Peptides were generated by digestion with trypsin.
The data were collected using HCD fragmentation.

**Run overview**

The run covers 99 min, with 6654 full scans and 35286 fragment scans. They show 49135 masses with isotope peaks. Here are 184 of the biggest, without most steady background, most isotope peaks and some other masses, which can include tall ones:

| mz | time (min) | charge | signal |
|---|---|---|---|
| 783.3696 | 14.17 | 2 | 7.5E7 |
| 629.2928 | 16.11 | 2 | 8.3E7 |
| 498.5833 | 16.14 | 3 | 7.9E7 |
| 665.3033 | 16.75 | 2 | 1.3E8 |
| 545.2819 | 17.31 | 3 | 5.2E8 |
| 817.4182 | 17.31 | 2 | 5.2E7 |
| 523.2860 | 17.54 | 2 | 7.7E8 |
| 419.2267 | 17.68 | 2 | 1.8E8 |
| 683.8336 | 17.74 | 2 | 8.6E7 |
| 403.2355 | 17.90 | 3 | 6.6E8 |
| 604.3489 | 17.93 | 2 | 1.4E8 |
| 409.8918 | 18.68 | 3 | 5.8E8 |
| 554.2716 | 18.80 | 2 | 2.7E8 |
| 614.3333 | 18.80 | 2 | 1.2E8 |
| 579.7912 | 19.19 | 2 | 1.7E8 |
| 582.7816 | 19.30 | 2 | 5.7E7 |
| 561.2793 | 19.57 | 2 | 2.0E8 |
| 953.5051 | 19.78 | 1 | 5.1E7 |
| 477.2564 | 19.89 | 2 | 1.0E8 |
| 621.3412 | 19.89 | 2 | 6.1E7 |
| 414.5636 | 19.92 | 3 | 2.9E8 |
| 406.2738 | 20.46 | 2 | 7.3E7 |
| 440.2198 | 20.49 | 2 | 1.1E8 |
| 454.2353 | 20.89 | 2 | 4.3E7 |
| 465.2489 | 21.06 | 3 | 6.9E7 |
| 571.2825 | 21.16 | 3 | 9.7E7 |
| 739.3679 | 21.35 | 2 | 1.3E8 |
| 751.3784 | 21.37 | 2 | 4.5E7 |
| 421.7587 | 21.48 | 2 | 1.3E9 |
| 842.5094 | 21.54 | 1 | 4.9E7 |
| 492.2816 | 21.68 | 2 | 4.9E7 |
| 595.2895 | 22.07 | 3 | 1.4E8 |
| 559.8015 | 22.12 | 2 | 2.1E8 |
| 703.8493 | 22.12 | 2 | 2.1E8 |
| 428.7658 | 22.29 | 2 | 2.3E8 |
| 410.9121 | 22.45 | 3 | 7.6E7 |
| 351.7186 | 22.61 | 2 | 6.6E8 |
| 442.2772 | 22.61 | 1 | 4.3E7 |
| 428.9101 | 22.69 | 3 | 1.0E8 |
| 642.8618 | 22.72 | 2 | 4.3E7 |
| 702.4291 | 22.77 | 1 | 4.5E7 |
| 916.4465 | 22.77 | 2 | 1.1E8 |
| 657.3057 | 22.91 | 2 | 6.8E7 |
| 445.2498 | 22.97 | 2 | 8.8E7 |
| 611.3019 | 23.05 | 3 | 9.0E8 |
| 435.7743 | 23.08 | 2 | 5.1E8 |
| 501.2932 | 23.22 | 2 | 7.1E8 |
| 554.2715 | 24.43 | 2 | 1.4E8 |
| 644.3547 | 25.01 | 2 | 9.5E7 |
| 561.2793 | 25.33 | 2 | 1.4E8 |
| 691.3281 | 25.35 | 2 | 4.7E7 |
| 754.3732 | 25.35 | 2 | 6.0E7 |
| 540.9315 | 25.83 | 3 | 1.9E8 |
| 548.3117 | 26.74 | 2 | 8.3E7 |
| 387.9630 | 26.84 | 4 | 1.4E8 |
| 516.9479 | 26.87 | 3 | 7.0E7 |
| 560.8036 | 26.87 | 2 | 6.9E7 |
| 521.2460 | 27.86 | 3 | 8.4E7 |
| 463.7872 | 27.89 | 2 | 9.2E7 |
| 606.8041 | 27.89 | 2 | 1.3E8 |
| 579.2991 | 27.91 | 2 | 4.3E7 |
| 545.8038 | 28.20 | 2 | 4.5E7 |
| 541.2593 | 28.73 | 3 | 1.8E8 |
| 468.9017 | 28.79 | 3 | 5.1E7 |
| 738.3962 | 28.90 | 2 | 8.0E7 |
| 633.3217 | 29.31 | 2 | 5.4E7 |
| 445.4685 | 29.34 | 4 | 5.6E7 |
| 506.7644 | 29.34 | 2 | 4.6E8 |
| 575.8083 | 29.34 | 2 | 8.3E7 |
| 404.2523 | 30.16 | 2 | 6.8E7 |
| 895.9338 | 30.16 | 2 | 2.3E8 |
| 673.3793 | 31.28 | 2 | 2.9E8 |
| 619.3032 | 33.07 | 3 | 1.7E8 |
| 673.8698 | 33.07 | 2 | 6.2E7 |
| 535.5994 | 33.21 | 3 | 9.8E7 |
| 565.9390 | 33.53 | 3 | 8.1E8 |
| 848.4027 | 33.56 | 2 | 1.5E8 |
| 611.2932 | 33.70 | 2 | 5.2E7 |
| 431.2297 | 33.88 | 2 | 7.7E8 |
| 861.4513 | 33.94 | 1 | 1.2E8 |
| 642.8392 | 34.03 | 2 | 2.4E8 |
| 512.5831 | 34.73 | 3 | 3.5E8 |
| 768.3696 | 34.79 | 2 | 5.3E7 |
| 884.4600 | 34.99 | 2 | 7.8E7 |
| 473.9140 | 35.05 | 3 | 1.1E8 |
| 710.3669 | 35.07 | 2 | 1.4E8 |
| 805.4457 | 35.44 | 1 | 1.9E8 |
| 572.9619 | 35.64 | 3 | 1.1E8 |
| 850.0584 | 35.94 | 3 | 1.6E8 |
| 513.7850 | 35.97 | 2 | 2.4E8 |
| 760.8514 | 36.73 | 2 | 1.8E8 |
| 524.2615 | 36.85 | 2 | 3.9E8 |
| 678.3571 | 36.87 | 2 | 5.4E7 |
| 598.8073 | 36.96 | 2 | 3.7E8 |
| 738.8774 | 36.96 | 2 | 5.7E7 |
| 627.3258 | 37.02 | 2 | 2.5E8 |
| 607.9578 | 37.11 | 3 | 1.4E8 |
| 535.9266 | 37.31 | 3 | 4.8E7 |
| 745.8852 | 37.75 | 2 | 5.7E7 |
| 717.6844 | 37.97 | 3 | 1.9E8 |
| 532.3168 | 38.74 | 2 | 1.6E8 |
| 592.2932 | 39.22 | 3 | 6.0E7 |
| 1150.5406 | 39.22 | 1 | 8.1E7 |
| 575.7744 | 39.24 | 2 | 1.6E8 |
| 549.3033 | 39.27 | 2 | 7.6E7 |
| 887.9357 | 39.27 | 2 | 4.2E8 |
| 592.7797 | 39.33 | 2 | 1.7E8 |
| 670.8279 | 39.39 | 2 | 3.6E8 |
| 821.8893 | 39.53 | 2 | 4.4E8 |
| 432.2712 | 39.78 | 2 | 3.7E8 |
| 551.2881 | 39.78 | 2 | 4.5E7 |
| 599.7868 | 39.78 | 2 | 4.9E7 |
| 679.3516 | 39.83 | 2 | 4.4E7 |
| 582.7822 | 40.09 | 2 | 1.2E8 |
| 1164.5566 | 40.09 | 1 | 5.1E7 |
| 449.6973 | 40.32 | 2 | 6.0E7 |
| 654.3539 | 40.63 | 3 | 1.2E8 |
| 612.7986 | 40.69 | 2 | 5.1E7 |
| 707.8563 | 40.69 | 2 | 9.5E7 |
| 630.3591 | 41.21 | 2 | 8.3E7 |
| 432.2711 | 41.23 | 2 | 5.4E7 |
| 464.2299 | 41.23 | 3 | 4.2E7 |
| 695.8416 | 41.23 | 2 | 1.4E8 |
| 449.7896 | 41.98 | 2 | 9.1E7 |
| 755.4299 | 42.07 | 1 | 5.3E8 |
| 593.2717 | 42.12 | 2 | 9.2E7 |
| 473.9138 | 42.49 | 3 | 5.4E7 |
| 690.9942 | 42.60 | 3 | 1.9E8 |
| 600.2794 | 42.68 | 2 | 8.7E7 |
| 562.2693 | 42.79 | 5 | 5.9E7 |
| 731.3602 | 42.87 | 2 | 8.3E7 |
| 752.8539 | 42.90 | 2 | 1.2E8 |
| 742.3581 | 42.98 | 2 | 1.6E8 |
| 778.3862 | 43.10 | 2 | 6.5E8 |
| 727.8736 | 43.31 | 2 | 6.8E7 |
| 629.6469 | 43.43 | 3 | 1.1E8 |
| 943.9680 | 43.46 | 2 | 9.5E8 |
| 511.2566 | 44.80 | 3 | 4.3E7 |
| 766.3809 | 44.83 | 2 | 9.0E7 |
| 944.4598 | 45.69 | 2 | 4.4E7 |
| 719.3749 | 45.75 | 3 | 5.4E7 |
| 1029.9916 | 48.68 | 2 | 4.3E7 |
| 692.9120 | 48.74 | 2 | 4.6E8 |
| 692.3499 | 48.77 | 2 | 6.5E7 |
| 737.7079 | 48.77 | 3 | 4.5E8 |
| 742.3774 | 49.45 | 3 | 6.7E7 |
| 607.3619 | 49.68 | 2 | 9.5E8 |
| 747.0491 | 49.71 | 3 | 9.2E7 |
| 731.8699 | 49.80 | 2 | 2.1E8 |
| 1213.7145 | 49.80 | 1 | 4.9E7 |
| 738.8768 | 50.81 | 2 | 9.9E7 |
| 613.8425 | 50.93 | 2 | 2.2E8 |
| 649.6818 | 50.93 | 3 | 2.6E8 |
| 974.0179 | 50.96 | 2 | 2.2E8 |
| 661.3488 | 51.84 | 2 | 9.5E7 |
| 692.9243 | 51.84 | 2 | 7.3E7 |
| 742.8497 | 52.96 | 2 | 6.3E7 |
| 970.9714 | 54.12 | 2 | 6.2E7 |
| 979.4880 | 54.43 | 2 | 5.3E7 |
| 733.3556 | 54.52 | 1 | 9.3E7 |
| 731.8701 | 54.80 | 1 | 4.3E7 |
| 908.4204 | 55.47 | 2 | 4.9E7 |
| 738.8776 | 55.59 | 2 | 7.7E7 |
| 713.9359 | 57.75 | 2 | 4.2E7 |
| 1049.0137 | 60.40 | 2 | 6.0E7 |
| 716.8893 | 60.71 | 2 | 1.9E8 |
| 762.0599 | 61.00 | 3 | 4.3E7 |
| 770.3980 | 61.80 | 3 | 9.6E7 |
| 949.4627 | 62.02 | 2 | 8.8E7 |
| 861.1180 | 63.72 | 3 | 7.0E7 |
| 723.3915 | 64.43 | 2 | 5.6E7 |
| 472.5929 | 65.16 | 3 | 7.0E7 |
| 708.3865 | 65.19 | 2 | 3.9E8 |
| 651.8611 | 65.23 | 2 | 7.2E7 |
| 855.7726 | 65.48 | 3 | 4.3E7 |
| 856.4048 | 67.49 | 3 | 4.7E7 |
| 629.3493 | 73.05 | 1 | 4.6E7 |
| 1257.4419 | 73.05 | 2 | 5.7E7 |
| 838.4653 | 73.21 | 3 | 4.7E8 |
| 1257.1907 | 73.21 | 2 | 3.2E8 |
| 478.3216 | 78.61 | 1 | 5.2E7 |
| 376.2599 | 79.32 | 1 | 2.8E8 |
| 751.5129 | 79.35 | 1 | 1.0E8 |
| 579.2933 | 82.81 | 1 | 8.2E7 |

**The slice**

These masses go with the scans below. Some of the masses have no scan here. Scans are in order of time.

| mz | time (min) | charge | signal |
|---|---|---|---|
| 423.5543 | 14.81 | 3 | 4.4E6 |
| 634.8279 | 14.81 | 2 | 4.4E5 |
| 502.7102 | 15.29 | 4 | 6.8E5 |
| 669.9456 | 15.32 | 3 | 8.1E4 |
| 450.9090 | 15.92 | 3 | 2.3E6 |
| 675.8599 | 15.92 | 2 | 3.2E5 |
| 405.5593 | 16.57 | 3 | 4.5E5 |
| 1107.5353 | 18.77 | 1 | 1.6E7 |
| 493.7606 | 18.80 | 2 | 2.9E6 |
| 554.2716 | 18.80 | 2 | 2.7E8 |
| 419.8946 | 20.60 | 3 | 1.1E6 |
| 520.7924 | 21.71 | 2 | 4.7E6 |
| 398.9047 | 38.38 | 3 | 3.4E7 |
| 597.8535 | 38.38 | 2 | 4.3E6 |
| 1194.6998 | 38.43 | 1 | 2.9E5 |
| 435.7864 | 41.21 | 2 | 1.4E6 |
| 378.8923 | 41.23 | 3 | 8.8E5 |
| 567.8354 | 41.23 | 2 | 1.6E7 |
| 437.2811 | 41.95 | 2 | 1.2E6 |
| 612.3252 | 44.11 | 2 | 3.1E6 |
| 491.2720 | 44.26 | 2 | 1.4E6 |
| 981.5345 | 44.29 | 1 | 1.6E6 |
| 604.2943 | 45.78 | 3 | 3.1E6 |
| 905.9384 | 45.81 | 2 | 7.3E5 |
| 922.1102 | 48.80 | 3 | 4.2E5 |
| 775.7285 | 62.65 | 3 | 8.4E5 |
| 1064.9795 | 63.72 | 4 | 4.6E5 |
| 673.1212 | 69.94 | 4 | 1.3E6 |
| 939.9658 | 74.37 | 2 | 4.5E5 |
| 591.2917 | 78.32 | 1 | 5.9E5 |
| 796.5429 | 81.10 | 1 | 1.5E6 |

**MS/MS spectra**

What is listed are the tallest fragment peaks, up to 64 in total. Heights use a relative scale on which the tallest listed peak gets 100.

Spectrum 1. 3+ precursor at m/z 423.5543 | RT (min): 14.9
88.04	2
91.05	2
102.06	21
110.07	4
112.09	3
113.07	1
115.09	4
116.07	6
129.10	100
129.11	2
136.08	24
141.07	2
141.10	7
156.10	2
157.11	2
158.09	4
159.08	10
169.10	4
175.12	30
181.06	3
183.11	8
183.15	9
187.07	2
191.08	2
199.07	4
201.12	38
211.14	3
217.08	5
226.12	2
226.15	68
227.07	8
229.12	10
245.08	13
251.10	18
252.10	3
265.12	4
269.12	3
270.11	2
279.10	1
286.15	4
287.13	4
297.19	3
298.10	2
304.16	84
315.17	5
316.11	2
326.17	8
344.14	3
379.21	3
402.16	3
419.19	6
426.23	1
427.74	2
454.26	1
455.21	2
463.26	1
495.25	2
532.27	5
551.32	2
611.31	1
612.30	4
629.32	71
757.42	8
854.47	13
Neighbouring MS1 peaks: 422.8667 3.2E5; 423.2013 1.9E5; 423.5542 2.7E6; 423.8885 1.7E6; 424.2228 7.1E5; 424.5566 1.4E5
Matches: {"VEDAPKPIDER": 0.99}
What each peak is:
175.12 y_1
304.16 y_2
419.19 y_3
532.27 y_4
629.32 y_5
315.17 y_5 2+
757.42 y_6
379.21 y_6 2+
854.47 y_7
427.74 y_7 2+
463.26 y_8 2+
229.12 b_2
344.14 b_3
157.11 y_1-H2O
158.09 y_1-NH3
286.15 y_2-H2O
287.13 y_2-NH3
402.16 y_3-NH3
611.31 y_5-H2O
612.30 y_5-NH3
201.12 a_2
141.10 internal AP-CO
159.08 internal DA-CO
169.10 internal AP
183.15 internal PI-CO
187.07 internal DA
211.14 internal PI
217.08 internal ED-CO
226.15 internal PK
227.07 internal ED-H2O
245.08 internal ED
297.19 internal APK
298.10 internal EDA-H2O
316.11 internal EDA
326.17 internal PID
454.26 internal KPID
455.21 internal PIDE
551.32 internal PKPID
88.04 immonium D
102.06 immonium E
112.09 immonium R-NH3

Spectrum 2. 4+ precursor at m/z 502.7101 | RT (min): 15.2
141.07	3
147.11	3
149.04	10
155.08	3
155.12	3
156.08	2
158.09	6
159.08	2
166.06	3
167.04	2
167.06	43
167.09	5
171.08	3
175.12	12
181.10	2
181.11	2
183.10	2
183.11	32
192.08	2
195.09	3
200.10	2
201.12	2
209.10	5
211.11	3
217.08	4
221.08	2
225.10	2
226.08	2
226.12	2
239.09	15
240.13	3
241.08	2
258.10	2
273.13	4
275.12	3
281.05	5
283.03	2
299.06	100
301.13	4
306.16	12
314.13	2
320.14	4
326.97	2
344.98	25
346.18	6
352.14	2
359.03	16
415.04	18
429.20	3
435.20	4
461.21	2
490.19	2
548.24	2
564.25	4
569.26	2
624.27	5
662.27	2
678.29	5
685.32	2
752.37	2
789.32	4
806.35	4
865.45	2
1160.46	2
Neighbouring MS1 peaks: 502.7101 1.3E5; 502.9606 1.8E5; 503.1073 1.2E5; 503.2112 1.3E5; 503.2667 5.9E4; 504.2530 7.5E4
Matches: {"[Gln->pyro-Glu]-QVEAHHYC[Carbamidomethyl]GHQNEEMR": 0.99}
What each peak is:
175.12 y_1
306.16 y_2
435.20 y_3
564.25 y_4
678.29 y_5
806.35 y_6
1160.46 y_9
662.27 y_10 2+
211.11 b_2
548.24 b_5
685.32 b_6
158.09 y_1-NH3
789.32 y_6-NH3
183.11 a_2

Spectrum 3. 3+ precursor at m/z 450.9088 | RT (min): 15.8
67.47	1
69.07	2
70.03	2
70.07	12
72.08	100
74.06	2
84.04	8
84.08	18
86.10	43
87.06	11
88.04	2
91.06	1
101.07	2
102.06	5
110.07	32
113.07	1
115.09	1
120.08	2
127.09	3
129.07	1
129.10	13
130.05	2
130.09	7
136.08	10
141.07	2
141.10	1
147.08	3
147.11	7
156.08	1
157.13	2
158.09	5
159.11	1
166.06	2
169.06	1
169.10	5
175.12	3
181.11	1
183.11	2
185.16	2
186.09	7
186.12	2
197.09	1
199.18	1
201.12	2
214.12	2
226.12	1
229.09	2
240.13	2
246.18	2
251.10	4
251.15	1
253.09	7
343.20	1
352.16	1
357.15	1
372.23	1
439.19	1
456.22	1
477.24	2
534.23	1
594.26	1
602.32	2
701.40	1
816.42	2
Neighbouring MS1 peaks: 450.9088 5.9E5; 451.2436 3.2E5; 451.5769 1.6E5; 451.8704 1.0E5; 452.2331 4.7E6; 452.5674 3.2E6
Matches: {"VNAIHDVGANNVK": 0.99}
What each peak is:
147.11 y_1
74.06 y_1 2+
246.18 y_2
602.32 y_6
701.40 y_7
816.42 y_8
477.24 y_9 2+
214.12 b_2
129.10 y_1-H2O
130.09 y_1-NH3
343.20 y_3-NH3
197.09 b_2-NH3
186.12 a_2
101.07 internal GA-CO
129.07 internal GA
158.09 internal NA-CO
186.09 internal NA
229.09 internal NN
251.15 internal IH
253.09 internal HD
352.16 internal HDV
357.15 internal GANN
72.08 immonium V
84.08 immonium K-NH3
86.10 immonium L/I
87.06 immonium N
88.04 immonium D
110.07 immonium H

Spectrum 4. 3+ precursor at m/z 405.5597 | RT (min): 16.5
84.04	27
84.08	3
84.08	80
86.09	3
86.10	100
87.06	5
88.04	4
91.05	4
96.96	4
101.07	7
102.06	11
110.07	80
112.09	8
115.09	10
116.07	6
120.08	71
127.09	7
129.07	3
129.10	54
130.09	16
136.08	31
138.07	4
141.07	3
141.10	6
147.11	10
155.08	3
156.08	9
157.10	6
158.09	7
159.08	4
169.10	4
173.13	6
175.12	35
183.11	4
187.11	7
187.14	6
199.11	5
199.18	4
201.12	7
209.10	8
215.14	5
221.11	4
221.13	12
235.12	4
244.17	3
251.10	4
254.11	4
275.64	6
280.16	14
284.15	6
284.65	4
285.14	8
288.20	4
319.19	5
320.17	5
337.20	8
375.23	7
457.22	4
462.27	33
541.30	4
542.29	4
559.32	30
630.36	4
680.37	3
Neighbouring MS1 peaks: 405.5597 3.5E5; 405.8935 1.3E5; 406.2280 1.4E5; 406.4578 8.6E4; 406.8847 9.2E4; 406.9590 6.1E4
Matches: {"KAHFTAPSSLR": 0.99}
What each peak is:
175.12 y_1
288.20 y_2
375.23 y_3
462.27 y_4
559.32 y_5
280.16 y_5 2+
630.36 y_6
337.20 b_3
158.09 y_1-NH3
541.30 y_5-H2O
542.29 y_5-NH3
183.11 b_2-NH3
319.19 b_3-H2O
320.17 b_3-NH3
284.15 b_5-H2O 2+
141.10 internal AP-CO
169.10 internal AP
173.13 internal SL-CO
201.12 internal SL
209.10 internal AH
285.14 internal HF
457.22 internal AHFT
84.08 immonium K-NH3
86.10 immonium L/I
110.07 immonium H
112.09 immonium R-NH3
120.08 immonium F

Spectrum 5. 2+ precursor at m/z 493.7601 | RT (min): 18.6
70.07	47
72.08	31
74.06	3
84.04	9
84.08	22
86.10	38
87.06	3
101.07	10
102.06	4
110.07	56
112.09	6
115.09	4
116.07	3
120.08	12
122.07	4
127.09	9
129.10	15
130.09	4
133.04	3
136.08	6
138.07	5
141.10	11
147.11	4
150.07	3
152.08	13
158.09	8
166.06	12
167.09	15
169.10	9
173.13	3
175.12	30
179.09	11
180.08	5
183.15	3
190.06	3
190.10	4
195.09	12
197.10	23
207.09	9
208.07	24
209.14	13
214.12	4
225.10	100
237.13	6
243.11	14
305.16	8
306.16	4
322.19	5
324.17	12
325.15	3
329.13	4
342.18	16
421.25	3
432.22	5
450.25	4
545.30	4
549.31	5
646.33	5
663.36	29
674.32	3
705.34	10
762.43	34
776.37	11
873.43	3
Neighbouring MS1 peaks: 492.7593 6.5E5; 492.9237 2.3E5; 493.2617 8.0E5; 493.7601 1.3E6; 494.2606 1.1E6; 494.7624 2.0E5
Matches: {"SHVNQVFR": 0.99}
What each peak is:
175.12 y_1
322.19 y_2
421.25 y_3
549.31 y_4
663.36 y_5
762.43 y_6
450.25 y_7 2+
225.10 b_2
324.17 b_3
158.09 y_1-NH3
305.16 y_2-NH3
646.33 y_5-NH3
207.09 b_2-H2O
306.16 b_3-H2O
197.10 a_2
209.14 internal HV-CO
214.12 internal VN
237.13 internal HV
243.11 internal NQ
342.18 internal VNQ
72.08 immonium V
84.04 immonium Q-NH3
87.06 immonium N
101.07 immonium Q
110.07 immonium H
112.09 immonium R-NH3
120.08 immonium F

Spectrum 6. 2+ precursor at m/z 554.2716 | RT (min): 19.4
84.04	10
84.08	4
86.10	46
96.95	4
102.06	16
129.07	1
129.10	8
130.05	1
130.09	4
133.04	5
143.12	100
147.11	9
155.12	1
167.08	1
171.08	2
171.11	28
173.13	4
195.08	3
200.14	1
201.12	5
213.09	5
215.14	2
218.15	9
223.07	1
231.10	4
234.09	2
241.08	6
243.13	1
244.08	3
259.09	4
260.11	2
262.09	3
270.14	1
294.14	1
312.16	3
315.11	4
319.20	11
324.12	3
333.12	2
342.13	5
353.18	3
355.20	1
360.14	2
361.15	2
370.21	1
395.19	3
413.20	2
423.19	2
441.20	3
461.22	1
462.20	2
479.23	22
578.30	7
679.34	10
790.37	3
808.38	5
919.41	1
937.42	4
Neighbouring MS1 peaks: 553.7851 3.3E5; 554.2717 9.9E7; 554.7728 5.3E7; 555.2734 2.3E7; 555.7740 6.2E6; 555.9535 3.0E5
Matches: {"GLEETVC[Carbamidomethyl]TAK": 0.99}
What each peak is:
147.11 y_1
218.15 y_2
319.20 y_3
479.23 y_4
578.30 y_5
679.34 y_6
808.38 y_7
937.42 y_8
171.11 b_2
129.10 y_1-H2O
130.09 y_1-NH3
200.14 y_2-H2O
201.12 y_2-NH3
461.22 y_4-H2O
462.20 y_4-NH3
143.12 a_2
213.09 internal ET-H2O
215.14 internal LE-CO
231.10 internal ET
234.09 internal C[Carbamidomethyl]T-CO
241.08 internal EE-H2O
243.13 internal LE
244.08 internal C[Carbamidomethyl]T-H2O
259.09 internal EE
260.11 internal VC[Carbamidomethyl]
262.09 internal C[Carbamidomethyl]T
315.11 internal C[Carbamidomethyl]TA-H2O
333.12 internal C[Carbamidomethyl]TA
342.13 internal EET-H2O
360.14 internal EET
361.15 internal TVC[Carbamidomethyl]
84.04 immonium E-H2O
84.08 immonium K-NH3
86.10 immonium L/I
102.06 immonium E
133.04 immonium C(cam)

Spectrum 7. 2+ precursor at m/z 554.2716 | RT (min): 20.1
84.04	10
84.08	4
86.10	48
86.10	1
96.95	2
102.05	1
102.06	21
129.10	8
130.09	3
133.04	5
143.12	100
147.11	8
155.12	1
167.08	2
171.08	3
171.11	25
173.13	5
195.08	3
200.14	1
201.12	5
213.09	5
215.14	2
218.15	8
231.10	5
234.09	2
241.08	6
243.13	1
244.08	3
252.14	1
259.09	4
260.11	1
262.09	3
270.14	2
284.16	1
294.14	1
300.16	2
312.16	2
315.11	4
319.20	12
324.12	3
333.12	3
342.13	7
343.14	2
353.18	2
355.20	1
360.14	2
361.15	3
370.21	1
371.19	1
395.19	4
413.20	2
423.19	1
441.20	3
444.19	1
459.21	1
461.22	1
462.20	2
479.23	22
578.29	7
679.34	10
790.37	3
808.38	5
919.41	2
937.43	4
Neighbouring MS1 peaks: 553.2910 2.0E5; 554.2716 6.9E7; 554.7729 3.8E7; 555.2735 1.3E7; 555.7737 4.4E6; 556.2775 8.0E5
The same precursor as scan 6. Recurring here: that scan's y_1, y_2, y_3, y_4, y_5, y_6, y_7 and y_8.
Matches: {"GLEETVC[Carbamidomethyl]TAK": 0.99}
What each peak is:
147.11 y_1
218.15 y_2
319.20 y_3
479.23 y_4
578.29 y_5
679.34 y_6
808.38 y_7
937.43 y_8
171.11 b_2
300.16 b_3
129.10 y_1-H2O
130.09 y_1-NH3
200.14 y_2-H2O
201.12 y_2-NH3
461.22 y_4-H2O
462.20 y_4-NH3
790.37 y_7-H2O
143.12 a_2
213.09 internal ET-H2O
215.14 internal LE-CO
231.10 internal ET
234.09 internal C[Carbamidomethyl]T-CO
241.08 internal EE-H2O
243.13 internal LE
244.08 internal C[Carbamidomethyl]T-H2O
259.09 internal EE
260.11 internal VC[Carbamidomethyl]
262.09 internal C[Carbamidomethyl]T
315.11 internal C[Carbamidomethyl]TA-H2O
333.12 internal C[Carbamidomethyl]TA
342.13 internal EET-H2O
343.14 internal TVC[Carbamidomethyl]-H2O
360.14 internal EET
361.15 internal TVC[Carbamidomethyl]
459.21 internal EETV
84.04 immonium E-H2O
84.08 immonium K-NH3
86.10 immonium L/I
102.06 immonium E
133.04 immonium C(cam)

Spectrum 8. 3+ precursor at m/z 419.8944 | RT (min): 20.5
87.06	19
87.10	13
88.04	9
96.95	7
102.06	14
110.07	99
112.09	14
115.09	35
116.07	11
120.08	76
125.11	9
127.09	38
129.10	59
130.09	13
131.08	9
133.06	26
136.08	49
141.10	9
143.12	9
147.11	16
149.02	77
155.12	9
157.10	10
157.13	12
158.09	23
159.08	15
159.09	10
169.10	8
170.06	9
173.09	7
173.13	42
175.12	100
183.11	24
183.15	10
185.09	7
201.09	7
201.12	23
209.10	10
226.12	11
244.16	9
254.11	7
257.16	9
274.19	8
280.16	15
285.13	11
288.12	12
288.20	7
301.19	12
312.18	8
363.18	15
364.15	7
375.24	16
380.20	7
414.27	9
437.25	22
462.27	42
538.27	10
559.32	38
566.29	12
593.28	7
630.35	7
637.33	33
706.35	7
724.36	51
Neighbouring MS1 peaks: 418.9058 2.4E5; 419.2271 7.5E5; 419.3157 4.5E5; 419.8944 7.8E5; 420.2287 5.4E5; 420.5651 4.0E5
Matches: {"K[Carbamyl]AHFTAPSSLR": 0.45, "[Carbamyl]-KAHFTAPSSLR": 0.10, "something unlisted": 0.45}
What each peak is (best match):
175.12 y_1
288.20 y_2
375.24 y_3
462.27 y_4
559.32 y_5
280.16 y_5 2+
630.35 y_6
380.20 b_3
158.09 y_1-NH3
226.12 b_2-NH3
363.18 b_3-NH3
110.07 immonium H
112.09 immonium R-NH3
120.08 immonium F

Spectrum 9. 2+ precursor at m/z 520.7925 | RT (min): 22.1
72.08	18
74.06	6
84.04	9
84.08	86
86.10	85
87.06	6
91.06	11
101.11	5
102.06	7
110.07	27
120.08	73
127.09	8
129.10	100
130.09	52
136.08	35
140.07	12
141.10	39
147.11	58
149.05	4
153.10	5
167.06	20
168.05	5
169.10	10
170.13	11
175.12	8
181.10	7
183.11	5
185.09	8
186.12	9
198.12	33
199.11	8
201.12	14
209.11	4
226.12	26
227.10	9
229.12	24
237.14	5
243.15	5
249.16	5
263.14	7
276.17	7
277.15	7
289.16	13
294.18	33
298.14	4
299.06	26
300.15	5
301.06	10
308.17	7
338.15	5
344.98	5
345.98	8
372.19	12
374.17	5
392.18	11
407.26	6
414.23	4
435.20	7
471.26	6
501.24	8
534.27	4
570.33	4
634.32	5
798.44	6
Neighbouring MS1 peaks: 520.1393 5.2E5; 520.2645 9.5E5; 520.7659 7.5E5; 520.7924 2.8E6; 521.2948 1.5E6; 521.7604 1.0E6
Matches: {"[Carbamidomethyl]-GKEVYLFK": 0.40, "GK[Carbamidomethyl]EVYLFK": 0.30, "something unlisted": 0.30}
What each peak is (best match):
147.11 y_1
294.18 y_2
407.26 y_3
570.33 y_4
798.44 y_6
243.15 b_2
372.19 b_3
471.26 b_4
634.32 b_5
129.10 y_1-H2O
130.09 y_1-NH3
276.17 y_2-H2O
277.15 y_2-NH3
226.12 b_2-NH3
87.06 a_1
201.12 internal EV-CO
229.12 internal EV
263.14 internal VY
374.17 internal EVY-H2O
392.18 internal EVY
72.08 immonium V
84.04 immonium E-H2O
84.08 immonium K-NH3
86.10 immonium L/I
101.11 immonium K
102.06 immonium E
120.08 immonium F
136.08 immonium Y

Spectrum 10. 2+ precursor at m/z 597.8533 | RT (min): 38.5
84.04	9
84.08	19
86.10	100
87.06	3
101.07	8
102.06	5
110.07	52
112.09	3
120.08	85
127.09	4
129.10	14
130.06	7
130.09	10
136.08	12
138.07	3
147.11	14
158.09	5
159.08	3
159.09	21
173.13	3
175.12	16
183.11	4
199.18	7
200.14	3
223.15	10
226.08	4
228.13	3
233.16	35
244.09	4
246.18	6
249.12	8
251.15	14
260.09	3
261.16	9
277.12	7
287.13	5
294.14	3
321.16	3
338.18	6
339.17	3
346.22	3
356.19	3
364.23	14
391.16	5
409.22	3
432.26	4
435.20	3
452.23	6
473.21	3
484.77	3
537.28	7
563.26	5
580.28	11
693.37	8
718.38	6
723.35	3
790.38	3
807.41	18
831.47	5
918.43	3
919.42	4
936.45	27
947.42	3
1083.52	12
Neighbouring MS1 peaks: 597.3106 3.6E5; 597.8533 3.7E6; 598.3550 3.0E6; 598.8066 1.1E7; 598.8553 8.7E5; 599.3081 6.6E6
Matches: {"LLHLSAQWVK": 0.99}
What each peak is:
147.11 y_1
246.18 y_2
432.26 y_3
718.38 y_6
831.47 y_7
484.77 y_8 2+
364.23 b_3
129.10 y_1-H2O
130.09 y_1-NH3
346.22 b_3-H2O
199.18 a_2
287.13 internal SAQ
409.22 internal HLSA
473.21 internal SAQW
84.04 immonium Q-NH3
84.08 immonium K-NH3
86.10 immonium L/I
101.07 immonium Q
110.07 immonium H
159.09 immonium W
Probably mixed in: IFENLQNYR, charge 2, m/z 598.81; its peaks: y_1 175.12, b_2 261.16, y_2 338.18, y_3 452.23, y_4 580.28, y_5 693.37, y_6 807.41, y_7 936.45, y_8 1083.52

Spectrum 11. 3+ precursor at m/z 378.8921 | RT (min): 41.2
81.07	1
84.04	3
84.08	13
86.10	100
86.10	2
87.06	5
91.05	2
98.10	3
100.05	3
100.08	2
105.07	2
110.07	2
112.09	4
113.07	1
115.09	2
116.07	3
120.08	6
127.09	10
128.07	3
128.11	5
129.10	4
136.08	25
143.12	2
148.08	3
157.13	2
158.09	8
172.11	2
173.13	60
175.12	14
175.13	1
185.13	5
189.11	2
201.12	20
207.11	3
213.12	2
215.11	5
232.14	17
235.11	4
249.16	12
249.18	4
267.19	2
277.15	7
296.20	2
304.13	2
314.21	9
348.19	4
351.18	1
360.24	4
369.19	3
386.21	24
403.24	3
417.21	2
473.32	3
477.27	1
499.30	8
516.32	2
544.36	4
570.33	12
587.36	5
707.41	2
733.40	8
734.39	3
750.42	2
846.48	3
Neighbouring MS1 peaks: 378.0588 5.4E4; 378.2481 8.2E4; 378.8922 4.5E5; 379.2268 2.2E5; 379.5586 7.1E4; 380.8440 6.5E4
Matches: {"NSIIYALKGR": 0.40, "NSILYALKGR": 0.40, "something unlisted": 0.20}
What each peak is (best match):
175.12 y_1
232.14 y_2
360.24 y_3
473.32 y_4
544.36 y_5
707.41 y_6
158.09 y_1-NH3
215.11 y_2-NH3
172.11 y_3-NH3 2+
87.06 a_1
296.20 internal SII-H2O
314.21 internal SII
348.19 internal IYA
477.27 internal SIIY
84.08 immonium K-NH3
86.10 immonium L/I
112.09 immonium R-NH3
136.08 immonium Y

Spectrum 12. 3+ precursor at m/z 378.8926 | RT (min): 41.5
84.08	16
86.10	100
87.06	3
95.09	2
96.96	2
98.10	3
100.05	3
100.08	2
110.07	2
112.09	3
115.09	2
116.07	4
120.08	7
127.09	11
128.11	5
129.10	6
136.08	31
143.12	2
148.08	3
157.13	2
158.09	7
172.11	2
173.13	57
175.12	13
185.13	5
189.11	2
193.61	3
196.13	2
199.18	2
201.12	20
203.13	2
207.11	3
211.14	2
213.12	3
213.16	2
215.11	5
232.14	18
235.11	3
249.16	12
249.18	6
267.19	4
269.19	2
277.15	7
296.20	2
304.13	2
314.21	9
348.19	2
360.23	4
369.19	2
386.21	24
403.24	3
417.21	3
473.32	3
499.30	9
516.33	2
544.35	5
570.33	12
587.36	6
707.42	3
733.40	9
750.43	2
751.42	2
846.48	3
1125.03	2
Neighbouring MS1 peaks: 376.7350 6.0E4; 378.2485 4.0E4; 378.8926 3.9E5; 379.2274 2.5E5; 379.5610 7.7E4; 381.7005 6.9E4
Matches: {"NSIIYALKGR": 0.50, "NSILYALKGR": 0.50}
What each peak is (best match):
175.12 y_1
232.14 y_2
360.23 y_3
473.32 y_4
544.35 y_5
707.42 y_6
158.09 y_1-NH3
215.11 y_2-NH3
172.11 y_3-NH3 2+
87.06 a_1
296.20 internal SII-H2O
314.21 internal SII
348.19 internal IYA
84.08 immonium K-NH3
86.10 immonium L/I
112.09 immonium R-NH3
136.08 immonium Y

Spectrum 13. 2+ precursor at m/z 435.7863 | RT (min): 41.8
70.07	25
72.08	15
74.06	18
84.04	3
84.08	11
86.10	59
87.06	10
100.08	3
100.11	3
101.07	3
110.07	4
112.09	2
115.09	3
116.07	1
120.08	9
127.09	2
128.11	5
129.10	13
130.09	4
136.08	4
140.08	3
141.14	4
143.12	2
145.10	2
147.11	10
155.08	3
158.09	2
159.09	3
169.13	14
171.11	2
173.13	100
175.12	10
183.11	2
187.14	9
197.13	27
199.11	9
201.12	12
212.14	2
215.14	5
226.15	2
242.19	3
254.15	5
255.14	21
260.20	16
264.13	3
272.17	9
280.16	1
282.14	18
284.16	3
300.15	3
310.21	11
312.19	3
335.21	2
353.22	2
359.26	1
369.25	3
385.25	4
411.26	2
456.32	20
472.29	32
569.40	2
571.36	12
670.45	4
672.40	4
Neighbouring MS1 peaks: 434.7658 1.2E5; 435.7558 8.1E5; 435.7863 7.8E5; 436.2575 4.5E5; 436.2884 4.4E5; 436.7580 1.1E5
Matches: {"SLTLPVLK": 0.99}
What each peak is:
147.11 y_1
260.20 y_2
359.26 y_3
456.32 y_4
569.40 y_5
670.45 y_6
201.12 b_2
129.10 y_1-H2O
130.09 y_1-NH3
242.19 y_2-H2O
183.11 b_2-H2O
284.16 b_3-H2O
173.13 a_2
169.13 internal PV-CO
187.14 internal LT-CO
197.13 internal PV
215.14 internal LT
310.21 internal LPV
312.19 internal TLP
411.26 internal TLPV
70.07 immonium P
72.08 immonium V
74.06 immonium T
84.08 immonium K-NH3
86.10 immonium L/I

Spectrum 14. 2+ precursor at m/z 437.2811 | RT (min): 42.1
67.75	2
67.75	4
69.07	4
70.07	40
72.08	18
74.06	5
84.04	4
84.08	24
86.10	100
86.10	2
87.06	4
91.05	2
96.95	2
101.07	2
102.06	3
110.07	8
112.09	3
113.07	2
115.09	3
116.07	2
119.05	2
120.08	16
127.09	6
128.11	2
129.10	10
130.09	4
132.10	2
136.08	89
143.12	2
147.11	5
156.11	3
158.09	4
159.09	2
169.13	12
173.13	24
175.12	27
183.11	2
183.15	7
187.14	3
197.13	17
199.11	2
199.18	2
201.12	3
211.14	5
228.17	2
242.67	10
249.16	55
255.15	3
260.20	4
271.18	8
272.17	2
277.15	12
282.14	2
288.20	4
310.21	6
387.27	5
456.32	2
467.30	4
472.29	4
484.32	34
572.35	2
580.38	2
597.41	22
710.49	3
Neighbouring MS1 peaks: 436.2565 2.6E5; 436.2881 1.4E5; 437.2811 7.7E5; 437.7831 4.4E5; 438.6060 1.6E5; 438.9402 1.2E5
Matches: {"YILPVIR": 0.99}
What each peak is:
175.12 y_1
288.20 y_2
387.27 y_3
484.32 y_4
242.67 y_4 2+
597.41 y_5
710.49 y_6
277.15 b_2
158.09 y_1-NH3
271.18 y_2-NH3
467.30 y_4-NH3
580.38 y_5-NH3
249.16 a_2
169.13 internal PV-CO
183.15 internal LP-CO
197.13 internal PV
211.14 internal LP
310.21 internal LPV
70.07 immonium P
72.08 immonium V
86.10 immonium L/I
112.09 immonium R-NH3
136.08 immonium Y

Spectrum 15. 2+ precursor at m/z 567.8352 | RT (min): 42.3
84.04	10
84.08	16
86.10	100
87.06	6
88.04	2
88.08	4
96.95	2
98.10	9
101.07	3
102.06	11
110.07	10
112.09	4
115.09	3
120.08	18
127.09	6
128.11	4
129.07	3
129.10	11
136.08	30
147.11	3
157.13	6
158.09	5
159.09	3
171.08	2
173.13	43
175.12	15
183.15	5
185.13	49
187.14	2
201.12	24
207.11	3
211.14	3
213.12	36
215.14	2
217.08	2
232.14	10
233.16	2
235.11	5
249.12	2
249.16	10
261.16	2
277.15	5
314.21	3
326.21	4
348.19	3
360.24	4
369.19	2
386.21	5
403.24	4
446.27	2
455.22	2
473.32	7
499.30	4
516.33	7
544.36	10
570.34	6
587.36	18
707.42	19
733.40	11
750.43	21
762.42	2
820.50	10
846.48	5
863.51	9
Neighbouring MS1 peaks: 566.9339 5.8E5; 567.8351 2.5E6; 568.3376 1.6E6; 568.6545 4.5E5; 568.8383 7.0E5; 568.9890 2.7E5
Matches: {"NSIIYALKGR": 0.50, "NSILYALKGR": 0.50}
What each peak is (best match):
175.12 y_1
232.14 y_2
360.24 y_3
473.32 y_4
544.36 y_5
707.42 y_6
820.50 y_7
158.09 y_1-NH3
87.06 a_1
314.21 internal SII
348.19 internal IYA
84.08 immonium K-NH3
86.10 immonium L/I
112.09 immonium R-NH3
136.08 immonium Y

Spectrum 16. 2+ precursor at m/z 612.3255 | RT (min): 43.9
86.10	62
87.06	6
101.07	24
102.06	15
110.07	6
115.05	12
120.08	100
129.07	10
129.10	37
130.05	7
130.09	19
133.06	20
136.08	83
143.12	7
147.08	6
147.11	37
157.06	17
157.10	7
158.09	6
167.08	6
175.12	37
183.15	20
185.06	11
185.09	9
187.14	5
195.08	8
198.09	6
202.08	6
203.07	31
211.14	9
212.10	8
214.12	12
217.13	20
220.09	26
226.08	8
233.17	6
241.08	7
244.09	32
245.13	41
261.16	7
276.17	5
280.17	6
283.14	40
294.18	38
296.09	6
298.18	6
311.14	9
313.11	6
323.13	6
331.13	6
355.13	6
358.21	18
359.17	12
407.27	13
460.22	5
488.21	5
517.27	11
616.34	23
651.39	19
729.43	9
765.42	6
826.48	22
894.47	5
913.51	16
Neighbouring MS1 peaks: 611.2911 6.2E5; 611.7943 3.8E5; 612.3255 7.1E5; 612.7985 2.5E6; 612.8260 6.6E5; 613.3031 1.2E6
Matches: {"FYSPIVNIDR": 0.99}
What each peak is:
175.12 y_1
517.27 y_4
616.34 y_5
729.43 y_6
826.48 y_7
913.51 y_8
311.14 b_2
158.09 y_1-NH3
283.14 a_2
280.17 internal SPI-H2O
298.18 internal SPI
86.10 immonium L/I
87.06 immonium N
120.08 immonium F
136.08 immonium Y

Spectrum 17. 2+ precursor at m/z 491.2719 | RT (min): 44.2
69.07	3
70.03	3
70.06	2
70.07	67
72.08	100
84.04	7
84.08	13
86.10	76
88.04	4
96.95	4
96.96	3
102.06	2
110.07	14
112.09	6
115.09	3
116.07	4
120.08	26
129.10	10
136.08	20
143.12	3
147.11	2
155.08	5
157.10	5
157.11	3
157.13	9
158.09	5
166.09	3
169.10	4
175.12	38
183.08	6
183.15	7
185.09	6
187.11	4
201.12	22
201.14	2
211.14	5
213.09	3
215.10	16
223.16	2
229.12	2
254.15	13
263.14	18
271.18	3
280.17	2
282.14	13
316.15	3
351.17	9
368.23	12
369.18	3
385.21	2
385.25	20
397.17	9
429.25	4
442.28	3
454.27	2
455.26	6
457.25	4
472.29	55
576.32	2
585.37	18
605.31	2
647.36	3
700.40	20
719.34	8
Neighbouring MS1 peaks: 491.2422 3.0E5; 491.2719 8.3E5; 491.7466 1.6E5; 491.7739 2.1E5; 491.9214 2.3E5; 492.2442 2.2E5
Matches: {"[Gln->pyro-Glu]-QAVDISPLR": 0.99}
What each peak is:
175.12 y_1
385.25 y_3
472.29 y_4
585.37 y_5
700.40 y_6
183.08 b_2
282.14 b_3
397.17 b_4
157.11 y_1-H2O
158.09 y_1-NH3
271.18 y_2-NH3
368.23 y_3-NH3
454.27 y_4-H2O
455.26 y_4-NH3
84.04 a_1
155.08 a_2
254.15 a_3
369.18 a_4
157.10 internal SP-CO
183.15 internal PL-CO
185.09 internal SP
187.11 internal VD-CO
201.12 internal IS
211.14 internal PL
215.10 internal VD
229.12 internal DI
316.15 internal DIS
70.07 immonium P
72.08 immonium V
86.10 immonium L/I
88.04 immonium D
112.09 immonium R-NH3

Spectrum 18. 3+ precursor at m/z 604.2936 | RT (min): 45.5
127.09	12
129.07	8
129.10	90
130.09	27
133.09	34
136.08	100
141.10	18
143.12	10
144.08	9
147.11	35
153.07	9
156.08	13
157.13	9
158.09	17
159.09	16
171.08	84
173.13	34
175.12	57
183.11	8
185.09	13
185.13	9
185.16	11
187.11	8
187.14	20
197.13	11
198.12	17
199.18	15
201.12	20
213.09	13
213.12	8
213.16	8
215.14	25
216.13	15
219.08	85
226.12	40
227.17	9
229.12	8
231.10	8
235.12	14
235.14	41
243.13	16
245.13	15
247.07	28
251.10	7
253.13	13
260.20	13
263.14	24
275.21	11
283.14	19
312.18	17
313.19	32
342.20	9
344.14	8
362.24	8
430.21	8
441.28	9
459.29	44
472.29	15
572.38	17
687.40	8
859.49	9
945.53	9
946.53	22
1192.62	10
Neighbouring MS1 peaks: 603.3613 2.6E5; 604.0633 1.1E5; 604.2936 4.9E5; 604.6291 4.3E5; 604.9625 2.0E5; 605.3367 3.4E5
Matches: {"DMFPQGFETADLPSKK": 0.99}
What each peak is:
147.11 y_1
275.21 y_2
362.24 y_3
459.29 y_4
572.38 y_5
687.40 y_6
859.49 y_8
1192.62 y_11
247.07 b_2
129.10 y_1-H2O
130.09 y_1-NH3
441.28 y_4-H2O
219.08 a_2
283.14 internal PQG
313.19 internal PSK
430.21 internal FPQG

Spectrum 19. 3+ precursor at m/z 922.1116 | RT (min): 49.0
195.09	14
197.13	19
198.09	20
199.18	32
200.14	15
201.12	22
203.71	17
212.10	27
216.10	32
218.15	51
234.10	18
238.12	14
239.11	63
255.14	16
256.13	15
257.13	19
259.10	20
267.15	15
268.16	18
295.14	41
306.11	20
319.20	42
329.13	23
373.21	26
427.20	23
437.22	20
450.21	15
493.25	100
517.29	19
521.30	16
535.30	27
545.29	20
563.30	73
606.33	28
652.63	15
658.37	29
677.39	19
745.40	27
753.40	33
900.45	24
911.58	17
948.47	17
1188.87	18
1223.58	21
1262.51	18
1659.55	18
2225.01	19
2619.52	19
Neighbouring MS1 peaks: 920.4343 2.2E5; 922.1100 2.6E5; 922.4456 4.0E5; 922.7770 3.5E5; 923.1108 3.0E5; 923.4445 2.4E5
Matches: {"HTGPGILSM[Oxidation]ANAGPGTNGSQFFIC[Propionamide]TAK": 0.35, "something unlisted": 0.65}
What each peak is:
218.15 y_2
319.20 y_3
493.25 y_4
606.33 y_5
753.40 y_6
239.11 b_2
450.21 b_5
563.30 b_6
1223.58 b_13
200.14 y_2-H2O
201.12 y_2-NH3
238.12 y_4-H2O 2+
545.29 b_6-H2O
658.37 b_7-H2O
745.40 b_8-H2O
373.21 b_8-H2O 2+
535.30 a_6
198.09 internal TN-H2O
212.10 internal GPG
216.10 internal TN
256.13 internal TGP
257.13 internal ANA
259.10 internal NGS
295.14 internal FF
306.11 internal SM[Oxidation]A
427.20 internal PGTNG

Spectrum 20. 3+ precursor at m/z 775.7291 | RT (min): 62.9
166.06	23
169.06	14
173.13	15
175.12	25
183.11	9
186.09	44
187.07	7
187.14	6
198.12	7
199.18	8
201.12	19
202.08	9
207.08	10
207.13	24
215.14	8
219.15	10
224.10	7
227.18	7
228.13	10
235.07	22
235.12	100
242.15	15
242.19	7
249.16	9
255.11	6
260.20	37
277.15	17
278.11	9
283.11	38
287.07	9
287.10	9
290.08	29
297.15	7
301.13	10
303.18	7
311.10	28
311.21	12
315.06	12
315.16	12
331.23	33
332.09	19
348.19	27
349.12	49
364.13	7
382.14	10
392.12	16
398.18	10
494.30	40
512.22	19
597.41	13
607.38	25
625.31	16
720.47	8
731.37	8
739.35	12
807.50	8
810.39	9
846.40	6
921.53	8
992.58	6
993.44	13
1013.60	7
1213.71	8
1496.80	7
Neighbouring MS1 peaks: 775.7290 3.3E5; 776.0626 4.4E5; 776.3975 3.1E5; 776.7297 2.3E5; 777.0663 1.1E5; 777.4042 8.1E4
Matches: {"N[Deamidated]TMFVPHYNLNANSIIYALK via the M+1 peak": 0.55, "NTMFVPHYN[Deamidated]LNANSIIYALK via the M+1 peak": 0.20, "NTMFVPHYNLN[Deamidated]ANSIIYALK via the M+1 peak": 0.15}
What each peak is (best match):
260.20 y_2
331.23 y_3
494.30 y_4
607.38 y_5
720.47 y_6
807.50 y_7
921.53 y_8
992.58 y_9
1496.80 y_13
242.19 y_2-H2O

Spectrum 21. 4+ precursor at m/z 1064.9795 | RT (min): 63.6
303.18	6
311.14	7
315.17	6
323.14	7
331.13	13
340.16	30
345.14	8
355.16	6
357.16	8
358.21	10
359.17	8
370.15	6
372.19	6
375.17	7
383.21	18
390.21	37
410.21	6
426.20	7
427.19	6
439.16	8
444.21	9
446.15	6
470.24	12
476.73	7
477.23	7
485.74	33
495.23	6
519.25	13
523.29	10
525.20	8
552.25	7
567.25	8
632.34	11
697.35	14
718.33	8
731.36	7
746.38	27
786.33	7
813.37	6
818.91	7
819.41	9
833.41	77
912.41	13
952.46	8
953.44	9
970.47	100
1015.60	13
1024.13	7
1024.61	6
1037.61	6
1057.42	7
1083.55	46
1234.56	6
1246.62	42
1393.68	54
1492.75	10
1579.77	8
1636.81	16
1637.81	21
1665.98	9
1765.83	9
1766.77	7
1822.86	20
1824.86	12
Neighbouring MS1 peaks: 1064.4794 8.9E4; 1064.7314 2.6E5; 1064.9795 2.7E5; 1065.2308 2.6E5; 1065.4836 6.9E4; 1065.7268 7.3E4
Matches: {"LTWSNEDGTGTM[Oxidation]DIHEGDVC[Carbamidomethyl]SLGEGSVFYIHSNLESQR": 0.90}
What each peak is:
303.18 y_2
390.21 y_3
519.25 y_4
632.34 y_5
746.38 y_6
833.41 y_7
970.47 y_8
485.74 y_8 2+
1083.55 y_9
1246.62 y_10
1393.68 y_11
697.35 y_11 2+
1492.75 y_12
1579.77 y_13
1636.81 y_14
818.91 y_14 2+
1765.83 y_15
1822.86 y_16
952.46 y_8-H2O
953.44 y_8-NH3
476.73 y_8-H2O 2+
383.21 b_3-H2O
470.24 b_4-H2O
311.14 internal FY
315.17 internal SNL
331.13 internal SNE
345.14 internal ESQ
357.16 internal TWS-H2O
375.17 internal TWS
410.21 internal VFY
439.16 internal HEGD
444.21 internal SNLE
446.15 internal SNED
523.29 internal VFYI
477.23 y_8-H2O 2+ M+1
1637.81 y_14 M+1

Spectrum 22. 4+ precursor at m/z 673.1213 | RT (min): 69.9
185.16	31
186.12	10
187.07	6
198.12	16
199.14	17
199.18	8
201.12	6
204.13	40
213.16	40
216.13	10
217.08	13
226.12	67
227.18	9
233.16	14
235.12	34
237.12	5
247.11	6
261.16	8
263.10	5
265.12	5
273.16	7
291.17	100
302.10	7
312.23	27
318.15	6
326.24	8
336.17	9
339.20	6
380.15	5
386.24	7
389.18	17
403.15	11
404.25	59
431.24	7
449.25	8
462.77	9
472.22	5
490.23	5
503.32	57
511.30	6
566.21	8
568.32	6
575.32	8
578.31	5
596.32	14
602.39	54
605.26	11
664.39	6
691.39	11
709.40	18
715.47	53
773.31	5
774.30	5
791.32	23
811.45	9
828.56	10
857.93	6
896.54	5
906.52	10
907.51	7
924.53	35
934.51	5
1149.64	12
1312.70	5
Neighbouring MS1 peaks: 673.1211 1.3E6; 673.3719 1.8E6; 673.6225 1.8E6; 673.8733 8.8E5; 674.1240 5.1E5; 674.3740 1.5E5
Matches: {"SKPHTLFLPQYTDADFILVVLSGK": 0.50, "SKPHTIFLPQYTDADFILVVLSGK": 0.50}
What each peak is (best match):
204.13 y_2
291.17 y_3
404.25 y_4
503.32 y_5
602.39 y_6
715.47 y_7
828.56 y_8
216.13 b_2
811.45 b_7
924.53 b_8
462.77 b_8 2+
511.30 b_9 2+
1149.64 b_10
575.32 b_10 2+
1312.70 b_11
186.12 y_2-H2O
273.16 y_3-H2O
386.24 y_4-H2O
198.12 b_2-H2O
906.52 b_8-H2O
907.51 b_8-NH3
896.54 a_8
185.16 internal LV-CO
187.07 internal DA
199.14 internal VV
199.18 internal IL-CO
201.12 internal LS
213.16 internal LV
217.08 internal TD
226.12 internal PQ
227.18 internal IL
233.16 internal LF-CO
235.12 internal PH
237.12 internal YT-CO
247.11 internal YT-H2O
261.16 internal LF
263.10 internal DF
265.12 internal YT
302.10 internal DAD
312.23 internal LVV
318.15 internal PHT-H2O
326.24 internal ILV
336.17 internal PHT
339.20 internal LPQ
380.15 internal YTD
389.18 internal PQY
403.15 internal TDAD
449.25 internal PHTL
490.23 internal PQYT
596.32 internal PHTLF
605.26 internal PQYTD
709.40 internal PHTLFL

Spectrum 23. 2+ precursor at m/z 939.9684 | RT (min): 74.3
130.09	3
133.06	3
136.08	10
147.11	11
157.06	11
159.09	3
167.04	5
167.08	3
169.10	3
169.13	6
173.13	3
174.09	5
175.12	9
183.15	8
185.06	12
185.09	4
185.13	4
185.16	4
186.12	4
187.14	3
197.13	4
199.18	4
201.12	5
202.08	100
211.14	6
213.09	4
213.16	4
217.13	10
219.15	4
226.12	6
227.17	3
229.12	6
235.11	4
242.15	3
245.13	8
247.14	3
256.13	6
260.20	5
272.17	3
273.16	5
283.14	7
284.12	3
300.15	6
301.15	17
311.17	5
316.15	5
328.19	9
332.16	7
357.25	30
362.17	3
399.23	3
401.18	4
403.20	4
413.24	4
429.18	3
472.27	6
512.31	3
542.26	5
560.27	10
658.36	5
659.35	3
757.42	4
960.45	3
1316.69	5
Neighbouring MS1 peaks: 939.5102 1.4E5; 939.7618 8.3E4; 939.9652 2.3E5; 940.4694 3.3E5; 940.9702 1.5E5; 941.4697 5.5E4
Matches: {"SNVFDPFSLDVWDPLK": 0.99}
What each peak is:
147.11 y_1
260.20 y_2
357.25 y_3
472.27 y_4
658.36 y_5
757.42 y_6
1316.69 y_11
202.08 b_2
301.15 b_3
130.09 y_1-NH3
185.06 b_2-NH3
283.14 b_3-H2O
284.12 b_3-NH3
174.09 a_2
273.16 a_3
173.13 internal SL-CO
183.15 internal PL-CO
185.09 internal DP-CO
201.12 internal SL
211.14 internal PL
213.09 internal DP
217.13 internal PF-CO
219.15 internal VF-CO
229.12 internal LD
235.11 internal FS
245.13 internal PF
247.14 internal VF
316.15 internal SLD
328.19 internal LDV
332.16 internal PFS
362.17 internal VFD
401.18 internal DVW
560.27 internal PFSLD
159.09 immonium W

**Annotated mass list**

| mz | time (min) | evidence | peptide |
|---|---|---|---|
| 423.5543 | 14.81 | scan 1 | VEDAPKPIDER |
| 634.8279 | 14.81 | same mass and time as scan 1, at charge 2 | VEDAPKPIDER |
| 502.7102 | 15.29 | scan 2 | [Gln->pyro-Glu]-QVEAHHYC[Carbamidomethyl]GHQNEEMR |
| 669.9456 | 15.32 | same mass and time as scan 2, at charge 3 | [Gln->pyro-Glu]-QVEAHHYC[Carbamidomethyl]GHQNEEMR |
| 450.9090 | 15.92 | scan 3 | VNAIHDVGANNVK |
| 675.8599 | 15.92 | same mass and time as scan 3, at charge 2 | VNAIHDVGANNVK |
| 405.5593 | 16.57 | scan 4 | KAHFTAPSSLR |
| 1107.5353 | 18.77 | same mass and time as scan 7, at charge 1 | GLEETVC[Carbamidomethyl]TAK |
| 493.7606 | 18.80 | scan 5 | SHVNQVFR |
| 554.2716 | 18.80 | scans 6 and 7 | GLEETVC[Carbamidomethyl]TAK |
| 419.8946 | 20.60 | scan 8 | K[Carbamyl]AHFTAPSSLR (only a guess) |
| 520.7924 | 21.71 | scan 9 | [Carbamidomethyl]-GKEVYLFK (only a guess) |
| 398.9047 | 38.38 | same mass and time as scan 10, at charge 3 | LLHLSAQWVK |
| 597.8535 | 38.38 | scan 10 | LLHLSAQWVK |
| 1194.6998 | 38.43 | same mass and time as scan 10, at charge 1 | LLHLSAQWVK |
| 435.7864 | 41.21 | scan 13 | SLTLPVLK |
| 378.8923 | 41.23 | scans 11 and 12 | NSIIYALKGR (I or L uncertain) |
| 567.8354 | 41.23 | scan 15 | NSIIYALKGR (I or L uncertain) |
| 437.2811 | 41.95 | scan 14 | YILPVIR |
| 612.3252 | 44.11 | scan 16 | FYSPIVNIDR |
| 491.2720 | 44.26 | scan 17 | [Gln->pyro-Glu]-QAVDISPLR |
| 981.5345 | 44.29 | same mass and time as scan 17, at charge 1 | [Gln->pyro-Glu]-QAVDISPLR |
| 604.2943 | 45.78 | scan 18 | DMFPQGFETADLPSKK |
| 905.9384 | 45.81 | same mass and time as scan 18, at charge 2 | DMFPQGFETADLPSKK |
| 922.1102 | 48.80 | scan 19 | HTGPGILSM[Oxidation]ANAGPGTNGSQFFIC[Propionamide]TAK (only a guess) |
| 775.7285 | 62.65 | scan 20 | N[Deamidated]TMFVPHYNLNANSIIYALK via the M+1 peak (uncertain) |
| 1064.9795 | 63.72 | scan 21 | LTWSNEDGTGTM[Oxidation]DIHEGDVC[Carbamidomethyl]SLGEGSVFYIHSNLESQR |
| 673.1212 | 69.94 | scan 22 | SKPHTLFLPQYTDADFILVVLSGK (I or L uncertain) |
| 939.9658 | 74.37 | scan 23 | SNVFDPFSLDVWDPLK |
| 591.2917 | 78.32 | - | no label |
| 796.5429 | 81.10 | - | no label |